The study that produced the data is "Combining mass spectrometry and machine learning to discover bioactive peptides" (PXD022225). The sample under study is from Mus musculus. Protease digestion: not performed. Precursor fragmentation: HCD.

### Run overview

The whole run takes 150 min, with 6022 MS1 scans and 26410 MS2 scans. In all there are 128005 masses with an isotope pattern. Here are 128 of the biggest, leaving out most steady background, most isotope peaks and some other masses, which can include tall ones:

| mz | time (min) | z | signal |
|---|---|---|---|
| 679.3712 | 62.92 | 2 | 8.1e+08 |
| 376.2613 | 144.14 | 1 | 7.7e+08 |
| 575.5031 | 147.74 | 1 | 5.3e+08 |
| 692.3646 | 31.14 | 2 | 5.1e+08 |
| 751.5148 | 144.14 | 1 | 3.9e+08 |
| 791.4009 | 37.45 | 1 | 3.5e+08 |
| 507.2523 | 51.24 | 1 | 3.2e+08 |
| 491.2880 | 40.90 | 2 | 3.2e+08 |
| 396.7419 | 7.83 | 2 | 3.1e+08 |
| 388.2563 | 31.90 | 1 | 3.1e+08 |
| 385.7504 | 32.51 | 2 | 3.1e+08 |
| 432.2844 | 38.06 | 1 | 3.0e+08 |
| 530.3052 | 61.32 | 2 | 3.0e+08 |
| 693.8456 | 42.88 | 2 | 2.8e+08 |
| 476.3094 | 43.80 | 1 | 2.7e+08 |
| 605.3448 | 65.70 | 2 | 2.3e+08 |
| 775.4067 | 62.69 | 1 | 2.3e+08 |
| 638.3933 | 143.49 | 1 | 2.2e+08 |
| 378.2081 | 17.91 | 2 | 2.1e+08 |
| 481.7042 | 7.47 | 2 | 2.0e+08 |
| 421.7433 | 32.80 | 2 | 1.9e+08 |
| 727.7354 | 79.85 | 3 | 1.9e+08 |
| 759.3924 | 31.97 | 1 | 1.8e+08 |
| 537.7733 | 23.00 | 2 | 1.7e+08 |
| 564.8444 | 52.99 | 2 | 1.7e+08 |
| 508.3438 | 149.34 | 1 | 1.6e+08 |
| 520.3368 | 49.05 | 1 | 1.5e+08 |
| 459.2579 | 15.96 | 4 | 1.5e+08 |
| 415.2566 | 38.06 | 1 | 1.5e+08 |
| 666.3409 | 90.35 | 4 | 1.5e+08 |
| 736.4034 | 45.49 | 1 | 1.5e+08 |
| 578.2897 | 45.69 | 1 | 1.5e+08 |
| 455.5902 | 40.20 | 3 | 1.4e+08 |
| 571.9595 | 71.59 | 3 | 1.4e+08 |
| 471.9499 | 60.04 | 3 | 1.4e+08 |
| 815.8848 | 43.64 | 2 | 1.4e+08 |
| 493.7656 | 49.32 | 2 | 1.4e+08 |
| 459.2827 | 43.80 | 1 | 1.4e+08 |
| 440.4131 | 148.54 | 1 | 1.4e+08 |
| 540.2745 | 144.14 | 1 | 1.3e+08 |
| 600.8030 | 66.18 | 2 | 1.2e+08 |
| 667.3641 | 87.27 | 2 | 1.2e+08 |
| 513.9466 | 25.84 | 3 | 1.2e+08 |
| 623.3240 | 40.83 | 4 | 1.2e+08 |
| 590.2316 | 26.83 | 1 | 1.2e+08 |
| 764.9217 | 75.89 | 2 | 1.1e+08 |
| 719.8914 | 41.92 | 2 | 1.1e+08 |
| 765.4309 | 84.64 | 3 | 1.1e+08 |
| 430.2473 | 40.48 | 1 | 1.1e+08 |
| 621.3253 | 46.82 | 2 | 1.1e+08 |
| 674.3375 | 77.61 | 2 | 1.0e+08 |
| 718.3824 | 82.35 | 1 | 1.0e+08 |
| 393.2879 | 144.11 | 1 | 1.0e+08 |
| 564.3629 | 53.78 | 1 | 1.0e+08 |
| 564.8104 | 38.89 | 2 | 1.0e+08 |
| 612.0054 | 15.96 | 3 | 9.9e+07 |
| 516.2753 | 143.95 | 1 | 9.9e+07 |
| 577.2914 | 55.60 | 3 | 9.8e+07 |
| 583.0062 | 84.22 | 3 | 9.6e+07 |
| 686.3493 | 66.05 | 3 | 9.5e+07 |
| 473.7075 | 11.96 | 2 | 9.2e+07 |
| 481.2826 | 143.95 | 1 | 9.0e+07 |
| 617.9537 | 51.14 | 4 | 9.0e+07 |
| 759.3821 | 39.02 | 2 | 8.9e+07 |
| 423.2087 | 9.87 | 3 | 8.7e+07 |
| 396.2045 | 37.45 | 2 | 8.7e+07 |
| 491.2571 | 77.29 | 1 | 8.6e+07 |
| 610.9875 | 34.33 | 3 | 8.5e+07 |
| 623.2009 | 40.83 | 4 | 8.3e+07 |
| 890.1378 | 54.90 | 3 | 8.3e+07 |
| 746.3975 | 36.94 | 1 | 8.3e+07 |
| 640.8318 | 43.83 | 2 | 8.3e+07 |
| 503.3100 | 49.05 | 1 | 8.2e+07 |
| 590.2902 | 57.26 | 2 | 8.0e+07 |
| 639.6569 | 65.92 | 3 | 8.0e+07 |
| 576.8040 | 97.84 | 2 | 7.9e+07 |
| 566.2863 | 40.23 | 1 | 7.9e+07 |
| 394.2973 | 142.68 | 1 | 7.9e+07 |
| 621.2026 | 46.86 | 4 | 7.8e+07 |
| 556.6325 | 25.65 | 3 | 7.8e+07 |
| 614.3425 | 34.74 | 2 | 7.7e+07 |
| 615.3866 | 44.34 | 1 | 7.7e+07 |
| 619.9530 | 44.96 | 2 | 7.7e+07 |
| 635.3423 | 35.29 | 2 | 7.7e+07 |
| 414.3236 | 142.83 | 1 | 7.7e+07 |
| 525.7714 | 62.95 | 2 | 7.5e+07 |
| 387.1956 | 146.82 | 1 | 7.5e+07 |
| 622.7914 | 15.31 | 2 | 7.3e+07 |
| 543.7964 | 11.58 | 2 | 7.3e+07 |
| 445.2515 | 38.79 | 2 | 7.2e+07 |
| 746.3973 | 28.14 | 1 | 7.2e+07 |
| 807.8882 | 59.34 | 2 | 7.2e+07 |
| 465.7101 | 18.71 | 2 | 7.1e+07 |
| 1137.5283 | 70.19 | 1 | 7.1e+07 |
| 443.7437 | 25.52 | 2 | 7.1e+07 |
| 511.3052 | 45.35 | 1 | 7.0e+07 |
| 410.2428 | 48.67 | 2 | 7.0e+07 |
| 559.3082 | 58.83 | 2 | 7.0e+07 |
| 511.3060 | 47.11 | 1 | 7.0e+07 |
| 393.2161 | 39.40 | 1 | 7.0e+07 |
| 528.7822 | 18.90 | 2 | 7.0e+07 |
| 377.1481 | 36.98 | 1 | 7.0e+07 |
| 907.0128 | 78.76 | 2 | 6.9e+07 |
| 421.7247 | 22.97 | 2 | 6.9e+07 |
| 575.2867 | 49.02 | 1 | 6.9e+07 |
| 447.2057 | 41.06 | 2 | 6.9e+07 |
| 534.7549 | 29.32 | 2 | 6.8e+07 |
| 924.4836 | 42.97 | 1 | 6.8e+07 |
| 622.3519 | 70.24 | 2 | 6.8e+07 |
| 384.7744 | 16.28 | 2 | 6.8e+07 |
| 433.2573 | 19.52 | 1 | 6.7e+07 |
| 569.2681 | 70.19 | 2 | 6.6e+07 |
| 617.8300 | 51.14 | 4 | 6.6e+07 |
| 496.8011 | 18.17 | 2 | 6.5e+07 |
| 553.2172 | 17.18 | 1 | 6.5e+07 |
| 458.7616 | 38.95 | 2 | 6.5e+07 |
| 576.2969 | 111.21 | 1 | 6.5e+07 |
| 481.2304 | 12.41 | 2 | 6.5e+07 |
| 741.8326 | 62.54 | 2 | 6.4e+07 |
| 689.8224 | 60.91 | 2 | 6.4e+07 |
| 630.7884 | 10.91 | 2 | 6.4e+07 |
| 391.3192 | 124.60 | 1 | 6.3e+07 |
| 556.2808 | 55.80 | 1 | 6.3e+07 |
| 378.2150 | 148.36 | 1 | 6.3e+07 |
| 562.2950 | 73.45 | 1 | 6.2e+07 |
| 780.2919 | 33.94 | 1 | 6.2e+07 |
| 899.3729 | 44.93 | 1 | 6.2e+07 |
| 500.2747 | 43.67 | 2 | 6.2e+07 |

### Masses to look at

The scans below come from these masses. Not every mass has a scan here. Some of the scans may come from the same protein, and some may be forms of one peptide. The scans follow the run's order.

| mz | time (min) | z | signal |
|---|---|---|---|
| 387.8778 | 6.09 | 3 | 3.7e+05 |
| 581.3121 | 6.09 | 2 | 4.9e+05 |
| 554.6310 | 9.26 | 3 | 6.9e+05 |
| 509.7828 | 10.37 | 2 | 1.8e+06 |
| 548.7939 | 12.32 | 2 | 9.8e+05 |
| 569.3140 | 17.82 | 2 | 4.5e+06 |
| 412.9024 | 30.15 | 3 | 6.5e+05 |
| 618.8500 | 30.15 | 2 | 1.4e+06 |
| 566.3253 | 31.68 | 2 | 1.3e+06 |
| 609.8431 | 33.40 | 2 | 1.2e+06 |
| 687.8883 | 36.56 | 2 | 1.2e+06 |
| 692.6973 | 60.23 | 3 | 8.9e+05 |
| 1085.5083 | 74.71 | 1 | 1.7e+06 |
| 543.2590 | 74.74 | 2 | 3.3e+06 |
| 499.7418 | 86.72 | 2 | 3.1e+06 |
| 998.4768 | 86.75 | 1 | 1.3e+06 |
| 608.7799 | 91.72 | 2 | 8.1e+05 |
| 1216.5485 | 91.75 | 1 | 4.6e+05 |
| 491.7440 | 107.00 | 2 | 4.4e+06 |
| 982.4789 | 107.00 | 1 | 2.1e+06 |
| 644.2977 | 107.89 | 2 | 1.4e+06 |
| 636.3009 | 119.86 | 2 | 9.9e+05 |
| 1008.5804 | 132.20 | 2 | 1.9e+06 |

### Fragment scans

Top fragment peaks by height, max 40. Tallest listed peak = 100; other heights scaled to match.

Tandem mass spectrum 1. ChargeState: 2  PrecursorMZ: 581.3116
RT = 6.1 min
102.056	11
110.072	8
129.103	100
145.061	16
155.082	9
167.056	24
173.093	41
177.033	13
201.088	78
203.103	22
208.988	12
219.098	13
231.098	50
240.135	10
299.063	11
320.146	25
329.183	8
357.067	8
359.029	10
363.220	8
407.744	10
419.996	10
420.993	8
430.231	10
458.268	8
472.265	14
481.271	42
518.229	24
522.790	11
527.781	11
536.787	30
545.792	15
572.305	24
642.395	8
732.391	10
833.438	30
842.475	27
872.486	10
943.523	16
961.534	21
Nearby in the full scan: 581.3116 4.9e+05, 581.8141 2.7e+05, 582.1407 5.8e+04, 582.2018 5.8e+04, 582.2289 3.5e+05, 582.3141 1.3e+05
Candidate: AEKTKQGVTEA, probability 99%
Protein: Beta-synuclein (Sncb, Q91ZZ3)
Annotation: 102.056: E immonium, 173.093: a2, 201.088: b2, 203.103: int. TE-CO, 219.098: y2, 231.098: int. TE, 320.146: y3, 329.183: b3, 430.231: b4, 472.265: b9++, 481.271: y9++, 527.781: b10-H2O++, 536.787: b10++, 545.792: y10++, 572.305: parent-H2O++, 732.391: y7, 833.438: y8, 842.475: b8, 943.523: b9, 961.534: y9

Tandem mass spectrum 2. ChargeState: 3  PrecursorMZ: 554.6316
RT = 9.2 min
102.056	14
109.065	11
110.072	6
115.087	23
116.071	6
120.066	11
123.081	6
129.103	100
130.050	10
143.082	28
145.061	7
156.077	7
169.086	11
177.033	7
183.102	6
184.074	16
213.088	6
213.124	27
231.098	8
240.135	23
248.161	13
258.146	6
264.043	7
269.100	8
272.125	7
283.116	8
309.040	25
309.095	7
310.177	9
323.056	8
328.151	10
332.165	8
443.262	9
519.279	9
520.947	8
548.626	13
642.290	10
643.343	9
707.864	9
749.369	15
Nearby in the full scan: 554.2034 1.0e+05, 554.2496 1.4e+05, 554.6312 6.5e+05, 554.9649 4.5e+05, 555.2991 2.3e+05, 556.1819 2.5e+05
Candidate: AAEKTKQGVTEAAEKT, probability 90%
Protein: Beta-synuclein (Sncb, Q91ZZ3)
Annotation: 102.056: y1-H2O, 115.087: a2, 116.071: y2-NH3++, 120.066: y1, 143.082: b2, 240.135: int. GVT-H2O, 248.161: y2, 258.146: int. GVT, 272.125: b3, 519.279: y5, 548.626: parent-H2O+++, 643.343: b13++, 707.864: b14++, 749.369: y7

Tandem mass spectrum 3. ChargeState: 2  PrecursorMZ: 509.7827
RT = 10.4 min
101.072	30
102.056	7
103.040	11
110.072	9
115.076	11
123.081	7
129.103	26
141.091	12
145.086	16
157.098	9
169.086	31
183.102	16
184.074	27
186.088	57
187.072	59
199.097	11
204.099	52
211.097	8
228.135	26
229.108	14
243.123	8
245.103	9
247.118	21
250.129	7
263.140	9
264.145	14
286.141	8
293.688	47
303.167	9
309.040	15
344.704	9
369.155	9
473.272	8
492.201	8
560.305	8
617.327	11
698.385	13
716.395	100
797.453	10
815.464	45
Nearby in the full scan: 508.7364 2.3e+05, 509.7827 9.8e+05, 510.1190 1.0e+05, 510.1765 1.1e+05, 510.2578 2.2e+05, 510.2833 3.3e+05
Candidate: VGSKTSGVVQG, probability 99%
Protein: Beta-synuclein (Sncb, Q91ZZ3)
Annotation: 101.072: Q immonium, 129.103: a2, 157.098: b2, 186.088: y2-H2O, 187.072: y2-NH3, 204.099: y2, 228.135: b5-H2O++, 286.141: y3-NH3, 303.167: y3, 473.272: b5, 560.305: b6, 617.327: b7, 698.385: b8-H2O, 716.395: b8, 797.453: b9-H2O, 815.464: b9

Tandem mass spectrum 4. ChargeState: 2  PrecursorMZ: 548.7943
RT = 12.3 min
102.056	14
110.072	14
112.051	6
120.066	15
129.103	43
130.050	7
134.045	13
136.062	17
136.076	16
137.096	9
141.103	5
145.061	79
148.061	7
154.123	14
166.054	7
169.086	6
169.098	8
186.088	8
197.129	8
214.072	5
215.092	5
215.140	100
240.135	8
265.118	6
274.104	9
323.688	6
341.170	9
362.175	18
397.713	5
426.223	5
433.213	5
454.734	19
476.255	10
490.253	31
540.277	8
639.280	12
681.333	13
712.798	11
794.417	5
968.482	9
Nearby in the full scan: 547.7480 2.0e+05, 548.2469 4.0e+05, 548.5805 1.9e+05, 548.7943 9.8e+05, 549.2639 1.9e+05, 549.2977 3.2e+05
Candidate: KEQASHLGGAV, probability 99%
Protein: Beta-synuclein (Sncb, Q91ZZ3)
Annotation: 102.056: E immonium, 110.072: H immonium, 186.088: int. GGA, 240.135: b2-H2O, 341.170: b6++, 397.713: b7++, 426.223: b8++, 454.734: b9++, 490.253: b10++, 540.277: parent-NH3++, 681.333: b6, 794.417: b7, 968.482: y10

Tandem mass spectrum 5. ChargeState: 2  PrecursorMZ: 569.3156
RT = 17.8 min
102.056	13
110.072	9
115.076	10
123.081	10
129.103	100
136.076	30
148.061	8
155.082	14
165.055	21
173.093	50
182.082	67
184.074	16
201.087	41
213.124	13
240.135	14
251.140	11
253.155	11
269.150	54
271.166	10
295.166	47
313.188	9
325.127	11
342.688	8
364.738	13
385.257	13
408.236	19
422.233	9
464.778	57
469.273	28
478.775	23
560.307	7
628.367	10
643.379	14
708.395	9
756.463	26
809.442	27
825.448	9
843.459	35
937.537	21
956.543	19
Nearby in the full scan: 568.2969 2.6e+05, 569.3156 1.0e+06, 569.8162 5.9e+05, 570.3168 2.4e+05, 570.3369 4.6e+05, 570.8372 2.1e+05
Candidate: AEKTKEGVLY, probability 95%
Protein: Beta-synuclein (Sncb, Q91ZZ3)
Annotation: 102.056: E immonium, 136.076: Y immonium, 173.093: a2, 182.082: y1, 201.087: b2, 295.166: y2, 422.233: b8++, 469.273: y8++, 478.775: b9++, 560.307: parent-H2O++, 708.395: y6, 809.442: y7, 825.448: b8-H2O, 843.459: b8, 937.537: y8, 956.543: b9

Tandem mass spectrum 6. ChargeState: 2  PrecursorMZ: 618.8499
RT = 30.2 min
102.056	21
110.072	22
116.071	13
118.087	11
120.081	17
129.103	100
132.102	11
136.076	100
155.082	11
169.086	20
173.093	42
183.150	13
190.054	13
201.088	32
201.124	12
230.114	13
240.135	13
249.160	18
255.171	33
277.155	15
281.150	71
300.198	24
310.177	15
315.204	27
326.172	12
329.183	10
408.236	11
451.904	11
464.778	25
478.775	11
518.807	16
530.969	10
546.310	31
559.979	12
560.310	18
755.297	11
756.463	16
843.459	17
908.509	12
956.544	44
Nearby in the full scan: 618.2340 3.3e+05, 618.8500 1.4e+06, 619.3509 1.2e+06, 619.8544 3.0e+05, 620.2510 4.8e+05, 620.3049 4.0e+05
Compared with scan 5, this peptide measures about 99.07 Da heavier. Recurring here: scan 5's b2, b8, b9 and b9++. Moved by the same mass, divided by the ion's charge: scan 5's y1 to 281.150 (y2 here), y7 to 908.509 (y8 here), y8++ to 518.807 (y9++ here).
Candidate: AEKTKEGVLYV, probability 99%
Protein: Beta-synuclein (Sncb, Q91ZZ3)
Annotation: 102.056: E immonium, 118.087: y1, 136.076: Y immonium, 173.093: a2, 201.088: b2, 249.160: int. LY-CO, 277.155: int. LY, 281.150: y2, 329.183: b3, 478.775: b9++, 518.807: y9++, 560.310: b10++, 843.459: b8, 908.509: y8, 956.544: b9

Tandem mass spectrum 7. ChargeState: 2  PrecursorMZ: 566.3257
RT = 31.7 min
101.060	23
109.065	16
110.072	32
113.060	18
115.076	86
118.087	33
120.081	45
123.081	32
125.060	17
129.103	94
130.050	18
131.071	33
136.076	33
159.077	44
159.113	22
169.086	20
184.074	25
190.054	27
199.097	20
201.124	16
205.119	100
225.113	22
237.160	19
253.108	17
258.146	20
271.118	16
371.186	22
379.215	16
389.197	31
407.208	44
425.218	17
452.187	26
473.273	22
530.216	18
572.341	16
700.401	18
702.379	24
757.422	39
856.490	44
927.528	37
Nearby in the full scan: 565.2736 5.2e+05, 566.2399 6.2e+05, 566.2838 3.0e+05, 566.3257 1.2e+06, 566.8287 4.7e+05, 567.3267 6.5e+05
Candidate: KTSGVVQGVASV, probability 99%
Protein: Beta-synuclein (Sncb, Q91ZZ3)
Annotation: 118.087: y1, 205.119: y2, 258.146: y3-H2O, 379.215: b8++, 473.273: b5, 572.341: b6, 700.401: b7, 757.422: b8, 856.490: b9, 927.528: b10

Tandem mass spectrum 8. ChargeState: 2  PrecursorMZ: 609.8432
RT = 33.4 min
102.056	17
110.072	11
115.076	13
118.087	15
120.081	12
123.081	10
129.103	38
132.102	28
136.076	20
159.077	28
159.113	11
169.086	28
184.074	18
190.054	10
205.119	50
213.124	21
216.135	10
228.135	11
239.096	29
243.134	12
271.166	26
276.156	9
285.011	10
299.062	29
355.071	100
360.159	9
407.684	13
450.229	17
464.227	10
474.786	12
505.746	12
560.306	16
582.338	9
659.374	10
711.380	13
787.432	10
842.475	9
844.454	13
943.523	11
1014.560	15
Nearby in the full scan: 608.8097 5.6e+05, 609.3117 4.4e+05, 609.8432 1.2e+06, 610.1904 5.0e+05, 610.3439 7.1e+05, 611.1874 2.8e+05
Against scan 7, the neutral mass is about 87.04 Da heavier. The peaks in common include that scan's y1 and y2. Shifted by that mass: scan 7's b5 to 560.306 (b6 here), b6 to 659.374 (b7 here), b7 to 787.432 (b8 here), b8 to 844.454 (b9 here), b9 to 943.523 (b10 here).
Candidate: SKTSGVVQGVASV, probability 99%
Protein: Beta-synuclein (Sncb, Q91ZZ3)
Annotation: 118.087: y1, 205.119: y2, 216.135: b2, 228.135: int. GVA, 276.156: y3, 560.306: b6, 659.374: b7, 787.432: b8, 844.454: b9, 943.523: b10, 1014.560: b11

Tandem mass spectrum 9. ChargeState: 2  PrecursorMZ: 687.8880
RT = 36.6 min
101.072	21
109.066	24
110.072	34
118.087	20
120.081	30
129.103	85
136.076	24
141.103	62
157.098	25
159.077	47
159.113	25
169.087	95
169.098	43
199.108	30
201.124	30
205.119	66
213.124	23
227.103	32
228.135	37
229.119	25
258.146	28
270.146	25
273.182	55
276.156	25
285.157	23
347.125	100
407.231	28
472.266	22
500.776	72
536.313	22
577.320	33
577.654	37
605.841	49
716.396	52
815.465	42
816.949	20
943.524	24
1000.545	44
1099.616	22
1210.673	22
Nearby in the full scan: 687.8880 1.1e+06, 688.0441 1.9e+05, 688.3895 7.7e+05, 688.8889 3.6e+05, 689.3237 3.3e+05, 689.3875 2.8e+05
Compared with scan 8, this peptide measures about 156.09 Da heavier. Recurring here: scan 8's y1, y2 and y3. Moved by the same mass: scan 8's b6 to 716.396 (b8 here), b7 to 815.465 (b9 here), b8 to 943.524 (b10 here), b9 to 1000.545 (b11 here), b10 to 1099.616 (b12 here).
Candidate: VGSKTSGVVQGVASV, probability 98%
Protein: Beta-synuclein (Sncb, Q91ZZ3)
Annotation: 101.072: Q immonium, 118.087: y1, 129.103: a2, 157.098: b2, 205.119: y2, 228.135: int. GVA, 258.146: y3-H2O, 276.156: y3, 285.157: int. VQG, 472.266: b10++, 500.776: b11++, 577.320: b13-NH3++, 716.396: b8, 815.465: b9, 943.524: b10, 1000.545: b11, 1099.616: b12

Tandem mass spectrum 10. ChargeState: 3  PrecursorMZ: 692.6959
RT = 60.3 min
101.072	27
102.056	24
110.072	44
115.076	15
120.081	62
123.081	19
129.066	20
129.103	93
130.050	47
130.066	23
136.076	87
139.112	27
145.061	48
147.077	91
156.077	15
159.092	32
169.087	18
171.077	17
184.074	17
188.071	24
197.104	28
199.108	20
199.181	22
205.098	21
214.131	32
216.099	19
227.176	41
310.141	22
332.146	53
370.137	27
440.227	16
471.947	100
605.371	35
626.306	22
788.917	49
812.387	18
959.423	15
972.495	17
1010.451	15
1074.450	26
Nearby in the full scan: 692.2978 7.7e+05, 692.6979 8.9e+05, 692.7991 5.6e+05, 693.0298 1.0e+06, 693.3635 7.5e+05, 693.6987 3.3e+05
Candidate: SGAGNIAAATGLVKKEEFPTD, probability 60%
Protein: Beta-synuclein (Sncb, Q91ZZ3), if the peptide is right
Annotation: 102.056: E immonium, 120.081: F immonium, 145.061: b2, 216.099: b3, 332.146: y3, 370.137: b5-NH3, 788.917: y15++

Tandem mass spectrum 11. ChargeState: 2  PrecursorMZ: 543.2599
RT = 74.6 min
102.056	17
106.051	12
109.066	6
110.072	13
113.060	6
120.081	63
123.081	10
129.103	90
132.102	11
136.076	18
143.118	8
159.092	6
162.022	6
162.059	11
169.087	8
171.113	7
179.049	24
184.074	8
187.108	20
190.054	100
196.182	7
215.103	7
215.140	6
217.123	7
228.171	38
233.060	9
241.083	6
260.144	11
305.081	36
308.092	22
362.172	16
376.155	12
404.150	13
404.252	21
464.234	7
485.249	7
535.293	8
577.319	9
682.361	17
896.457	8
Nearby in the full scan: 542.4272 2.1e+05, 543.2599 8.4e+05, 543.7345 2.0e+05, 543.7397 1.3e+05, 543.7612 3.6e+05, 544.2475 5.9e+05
Candidate: [+42.0106]-M[+15.9949]DVFMKGLS, probability 99%
Protein: Beta-synuclein (Sncb, Q91ZZ3) (or a close relative)
Annotation: 106.051: y1, 120.081: F immonium, 143.118: int. GL-CO, 162.059: a1, 171.113: int. GL, 187.108: int. DV-CO, 190.054: b1, 215.103: int. DV, 241.083: b2-CH4SO, 260.144: int. MK, 305.081: b2, 362.172: int. DVF, 376.155: a3, 404.150: b3, 404.252: y4, 464.234: int. FMKG, 535.293: y5, 682.361: y6, 896.457: y8

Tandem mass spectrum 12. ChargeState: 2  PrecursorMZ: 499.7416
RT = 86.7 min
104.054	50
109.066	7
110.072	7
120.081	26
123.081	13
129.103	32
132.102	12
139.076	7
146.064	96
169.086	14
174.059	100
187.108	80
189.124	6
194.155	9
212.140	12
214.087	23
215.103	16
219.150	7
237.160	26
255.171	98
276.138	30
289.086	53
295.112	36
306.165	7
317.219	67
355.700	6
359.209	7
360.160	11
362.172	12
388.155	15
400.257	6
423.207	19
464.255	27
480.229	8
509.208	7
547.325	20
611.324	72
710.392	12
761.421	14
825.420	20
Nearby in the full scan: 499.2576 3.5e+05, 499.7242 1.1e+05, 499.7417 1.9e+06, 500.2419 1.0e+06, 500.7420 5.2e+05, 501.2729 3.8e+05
Candidate: [+42.0106]-MDVFM[+15.9949]KGL, probability 99%
Protein: Beta-synuclein (Sncb, Q91ZZ3) (or a close relative)
Annotation: 104.054: M immonium, 120.081: F immonium, 132.102: y1, 146.064: a1, 174.059: b1, 187.108: int. DV-CO, 189.124: y2, 215.103: int. DV, 276.138: int. M[+15.9949]K, 289.086: b2, 295.112: int. FM[+15.9949], 306.165: y5++, 317.219: y3, 355.700: y6++, 360.160: a3, 362.172: int. DVF, 388.155: b3, 400.257: y4-CH4SO, 423.207: int. FM[+15.9949]K, 464.255: y4, 480.229: int. FM[+15.9949]KG, 509.208: int. DVFM[+15.9949], 547.325: y5-CH4SO, 611.324: y5, 710.392: y6, 761.421: y7-CH4SO, 825.420: y7

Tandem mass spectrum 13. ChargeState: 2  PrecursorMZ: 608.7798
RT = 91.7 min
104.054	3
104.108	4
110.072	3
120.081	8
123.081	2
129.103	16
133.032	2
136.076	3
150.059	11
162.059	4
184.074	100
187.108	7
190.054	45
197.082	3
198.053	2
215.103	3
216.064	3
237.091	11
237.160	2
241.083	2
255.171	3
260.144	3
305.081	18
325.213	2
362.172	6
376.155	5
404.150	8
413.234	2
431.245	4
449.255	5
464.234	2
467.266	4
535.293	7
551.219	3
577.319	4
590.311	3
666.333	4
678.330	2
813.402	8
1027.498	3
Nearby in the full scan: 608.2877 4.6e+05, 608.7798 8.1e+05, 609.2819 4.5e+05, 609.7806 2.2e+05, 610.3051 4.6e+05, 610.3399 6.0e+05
Against scan 11, the neutral mass is about 131.04 Da heavier. Recurring here: scan 11's b1, b2 and b3. Moved by the same mass: that scan's y1 to 237.091 (y2 here), y4 to 535.293 (y5 here), y5 to 666.333 (y6 here), y6 to 813.402 (y7 here), y8 to 1027.498 (y9 here).
Candidate: [+42.0106]-M[+15.9949]DVFMKGLSM, probability 99%
Protein: Beta-synuclein (Sncb, Q91ZZ3)
Annotation: 104.054: M immonium, 120.081: F immonium, 150.059: y1, 162.059: a1, 187.108: int. DV-CO, 190.054: b1, 215.103: int. DV, 237.091: y2, 241.083: b2-CH4SO, 260.144: int. MK, 305.081: b2, 362.172: int. DVF, 376.155: a3, 404.150: b3, 464.234: int. FMKG, 535.293: y5, 551.219: b4, 666.333: y6, 813.402: y7, 1027.498: y9

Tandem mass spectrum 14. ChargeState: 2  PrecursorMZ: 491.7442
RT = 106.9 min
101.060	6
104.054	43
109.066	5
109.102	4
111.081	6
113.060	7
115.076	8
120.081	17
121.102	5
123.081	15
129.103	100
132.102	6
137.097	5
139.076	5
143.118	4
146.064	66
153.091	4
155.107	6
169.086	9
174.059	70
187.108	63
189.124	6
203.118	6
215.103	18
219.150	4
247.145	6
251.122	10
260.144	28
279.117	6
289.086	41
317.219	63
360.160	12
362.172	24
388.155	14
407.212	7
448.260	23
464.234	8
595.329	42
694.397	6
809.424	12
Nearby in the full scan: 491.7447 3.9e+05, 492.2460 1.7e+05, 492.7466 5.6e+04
Relative to scan 12, the neutral mass is about 15.99 Da lighter. Shared peaks include scan 12's b1, b2, b3, y1, y2 and y3. Shifted by that mass: scan 12's y4 to 448.260, y5 to 595.329, y6 to 694.397, y7 to 809.424.
Candidate: [+42.0106]-MDVFMKGL, probability 99%
Protein: Beta-synuclein (Sncb, Q91ZZ3) (or a close relative)
Annotation: 104.054: M immonium, 120.081: F immonium, 132.102: y1, 146.064: a1, 174.059: b1, 187.108: int. DV-CO, 189.124: y2, 215.103: int. DV, 219.150: int. VF-CO, 247.145: int. VF, 251.122: int. FM-CO, 260.144: int. MK, 279.117: int. FM, 289.086: b2, 317.219: y3, 360.160: a3, 362.172: int. DVF, 388.155: b3, 407.212: int. FMK, 448.260: y4, 464.234: int. FMKG, 595.329: y5, 694.397: y6, 809.424: y7

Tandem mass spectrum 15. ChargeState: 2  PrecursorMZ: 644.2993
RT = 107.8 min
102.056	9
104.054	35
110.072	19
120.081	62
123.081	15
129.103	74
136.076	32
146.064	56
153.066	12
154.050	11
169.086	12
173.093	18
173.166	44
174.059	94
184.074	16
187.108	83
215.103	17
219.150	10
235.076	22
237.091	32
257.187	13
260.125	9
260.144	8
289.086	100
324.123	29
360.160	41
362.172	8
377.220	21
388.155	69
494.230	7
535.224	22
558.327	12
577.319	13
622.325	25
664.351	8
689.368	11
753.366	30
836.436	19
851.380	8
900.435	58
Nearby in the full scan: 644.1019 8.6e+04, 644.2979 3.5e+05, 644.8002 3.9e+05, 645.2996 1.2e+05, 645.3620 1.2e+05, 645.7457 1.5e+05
Relative to scan 12, this peptide measures about 289.12 Da heavier. Recurring here: scan 12's b1, b2 and b3. Shifted by that mass: that scan's y4 to 753.366 (y7 here), y5 to 900.435 (y8 here).
Candidate: [+42.0106]-MDVFMKGLSM[+15.9949]A, probability 99%
Protein: Beta-synuclein (Sncb, Q91ZZ3)
Annotation: 104.054: M immonium, 120.081: F immonium, 146.064: a1, 173.093: y2-CH4SO, 174.059: b1, 187.108: int. DV-CO, 215.103: int. DV, 235.076: int. SM[+15.9949], 237.091: y2, 260.125: y3-CH4SO, 260.144: int. MK, 289.086: b2, 324.123: y3, 360.160: a3, 362.172: int. DVF, 388.155: b3, 494.230: y5, 535.224: b4, 558.327: y6-CH4SO, 622.325: y6, 689.368: y7-CH4SO, 753.366: y7, 836.436: y8-CH4SO, 851.380: b7, 900.435: y8

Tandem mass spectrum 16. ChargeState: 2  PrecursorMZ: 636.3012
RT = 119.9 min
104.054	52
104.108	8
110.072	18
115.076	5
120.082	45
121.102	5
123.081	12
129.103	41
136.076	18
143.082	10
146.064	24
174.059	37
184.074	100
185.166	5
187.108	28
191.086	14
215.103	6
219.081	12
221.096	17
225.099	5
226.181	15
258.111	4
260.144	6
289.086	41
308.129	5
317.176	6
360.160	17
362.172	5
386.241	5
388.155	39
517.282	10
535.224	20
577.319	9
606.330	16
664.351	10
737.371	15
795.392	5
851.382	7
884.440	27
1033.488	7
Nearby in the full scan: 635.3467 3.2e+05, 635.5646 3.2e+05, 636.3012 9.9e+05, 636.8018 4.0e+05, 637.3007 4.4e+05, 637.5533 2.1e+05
Relative to scan 15, this peptide measures about 16.00 Da lighter. Shared peaks include scan 15's b1, b2, b3, b4 and b7. Shifted by that mass: scan 15's y2 to 221.096, y3 to 308.129, y6 to 606.330, y7 to 737.371, y8 to 884.440.
Candidate: [+42.0106]-MDVFMKGLSMA, probability 99%
Protein: Beta-synuclein (Sncb, Q91ZZ3)
Annotation: 104.054: M immonium, 120.082: F immonium, 146.064: a1, 174.059: b1, 187.108: int. DV-CO, 191.086: int. SM-CO, 215.103: int. DV, 219.081: int. SM, 221.096: y2, 260.144: int. MK, 289.086: b2, 308.129: y3, 360.160: a3, 362.172: int. DVF, 386.241: int. KGLS, 388.155: b3, 535.224: b4, 606.330: y6, 737.371: y7, 851.382: b7, 884.440: y8, 1033.488: b9-H2O

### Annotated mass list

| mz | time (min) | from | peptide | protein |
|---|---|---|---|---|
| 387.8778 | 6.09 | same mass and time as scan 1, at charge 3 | AEKTKQGVTEA | Sncb |
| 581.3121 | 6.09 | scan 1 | AEKTKQGVTEA | Sncb |
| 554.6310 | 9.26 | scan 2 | AAEKTKQGVTEAAEKT | Sncb |
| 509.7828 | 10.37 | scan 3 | VGSKTSGVVQG | Sncb |
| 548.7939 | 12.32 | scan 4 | KEQASHLGGAV | Sncb |
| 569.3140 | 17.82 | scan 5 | AEKTKEGVLY | Sncb |
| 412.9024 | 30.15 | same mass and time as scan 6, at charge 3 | AEKTKEGVLYV | Sncb |
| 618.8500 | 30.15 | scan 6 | AEKTKEGVLYV | Sncb |
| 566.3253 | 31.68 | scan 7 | KTSGVVQGVASV | Sncb |
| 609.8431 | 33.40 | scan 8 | SKTSGVVQGVASV | Sncb |
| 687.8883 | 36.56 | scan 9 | VGSKTSGVVQGVASV | Sncb |
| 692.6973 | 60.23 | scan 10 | SGAGNIAAATGLVKKEEFPTD (uncertain) | Sncb, if the peptide is right |
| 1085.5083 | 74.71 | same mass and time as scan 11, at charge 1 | [+42.0106]-M[+15.9949]DVFMKGLS | Sncb (or a close relative) |
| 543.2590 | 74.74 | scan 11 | [+42.0106]-M[+15.9949]DVFMKGLS | Sncb (or a close relative) |
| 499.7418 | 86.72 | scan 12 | [+42.0106]-MDVFM[+15.9949]KGL | Sncb (or a close relative) |
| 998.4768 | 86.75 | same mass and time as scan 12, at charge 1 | [+42.0106]-MDVFM[+15.9949]KGL | Sncb (or a close relative) |
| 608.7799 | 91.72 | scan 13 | [+42.0106]-M[+15.9949]DVFMKGLSM | Sncb |
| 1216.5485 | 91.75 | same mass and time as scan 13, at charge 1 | [+42.0106]-M[+15.9949]DVFMKGLSM | Sncb |
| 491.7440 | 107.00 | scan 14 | [+42.0106]-MDVFMKGL | Sncb (or a close relative) |
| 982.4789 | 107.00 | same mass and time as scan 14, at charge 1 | [+42.0106]-MDVFMKGL | Sncb (or a close relative) |
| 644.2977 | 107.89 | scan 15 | [+42.0106]-MDVFMKGLSM[+15.9949]A | Sncb |
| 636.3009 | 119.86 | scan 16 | [+42.0106]-MDVFMKGLSMA | Sncb |
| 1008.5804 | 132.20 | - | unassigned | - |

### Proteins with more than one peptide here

- Scans 1, 2, 3, 4, 5, 6, 7, 8, 9, 11, 12, 13, 14, 15 and 16: 13 peptides of Beta-synuclein (Sncb, Q91ZZ3). These scans cover residues 1-11, 18-54 and 59-69 of its 133 residues. 2 of the peptides could also come from a close relative. Scan 10 may belong here too.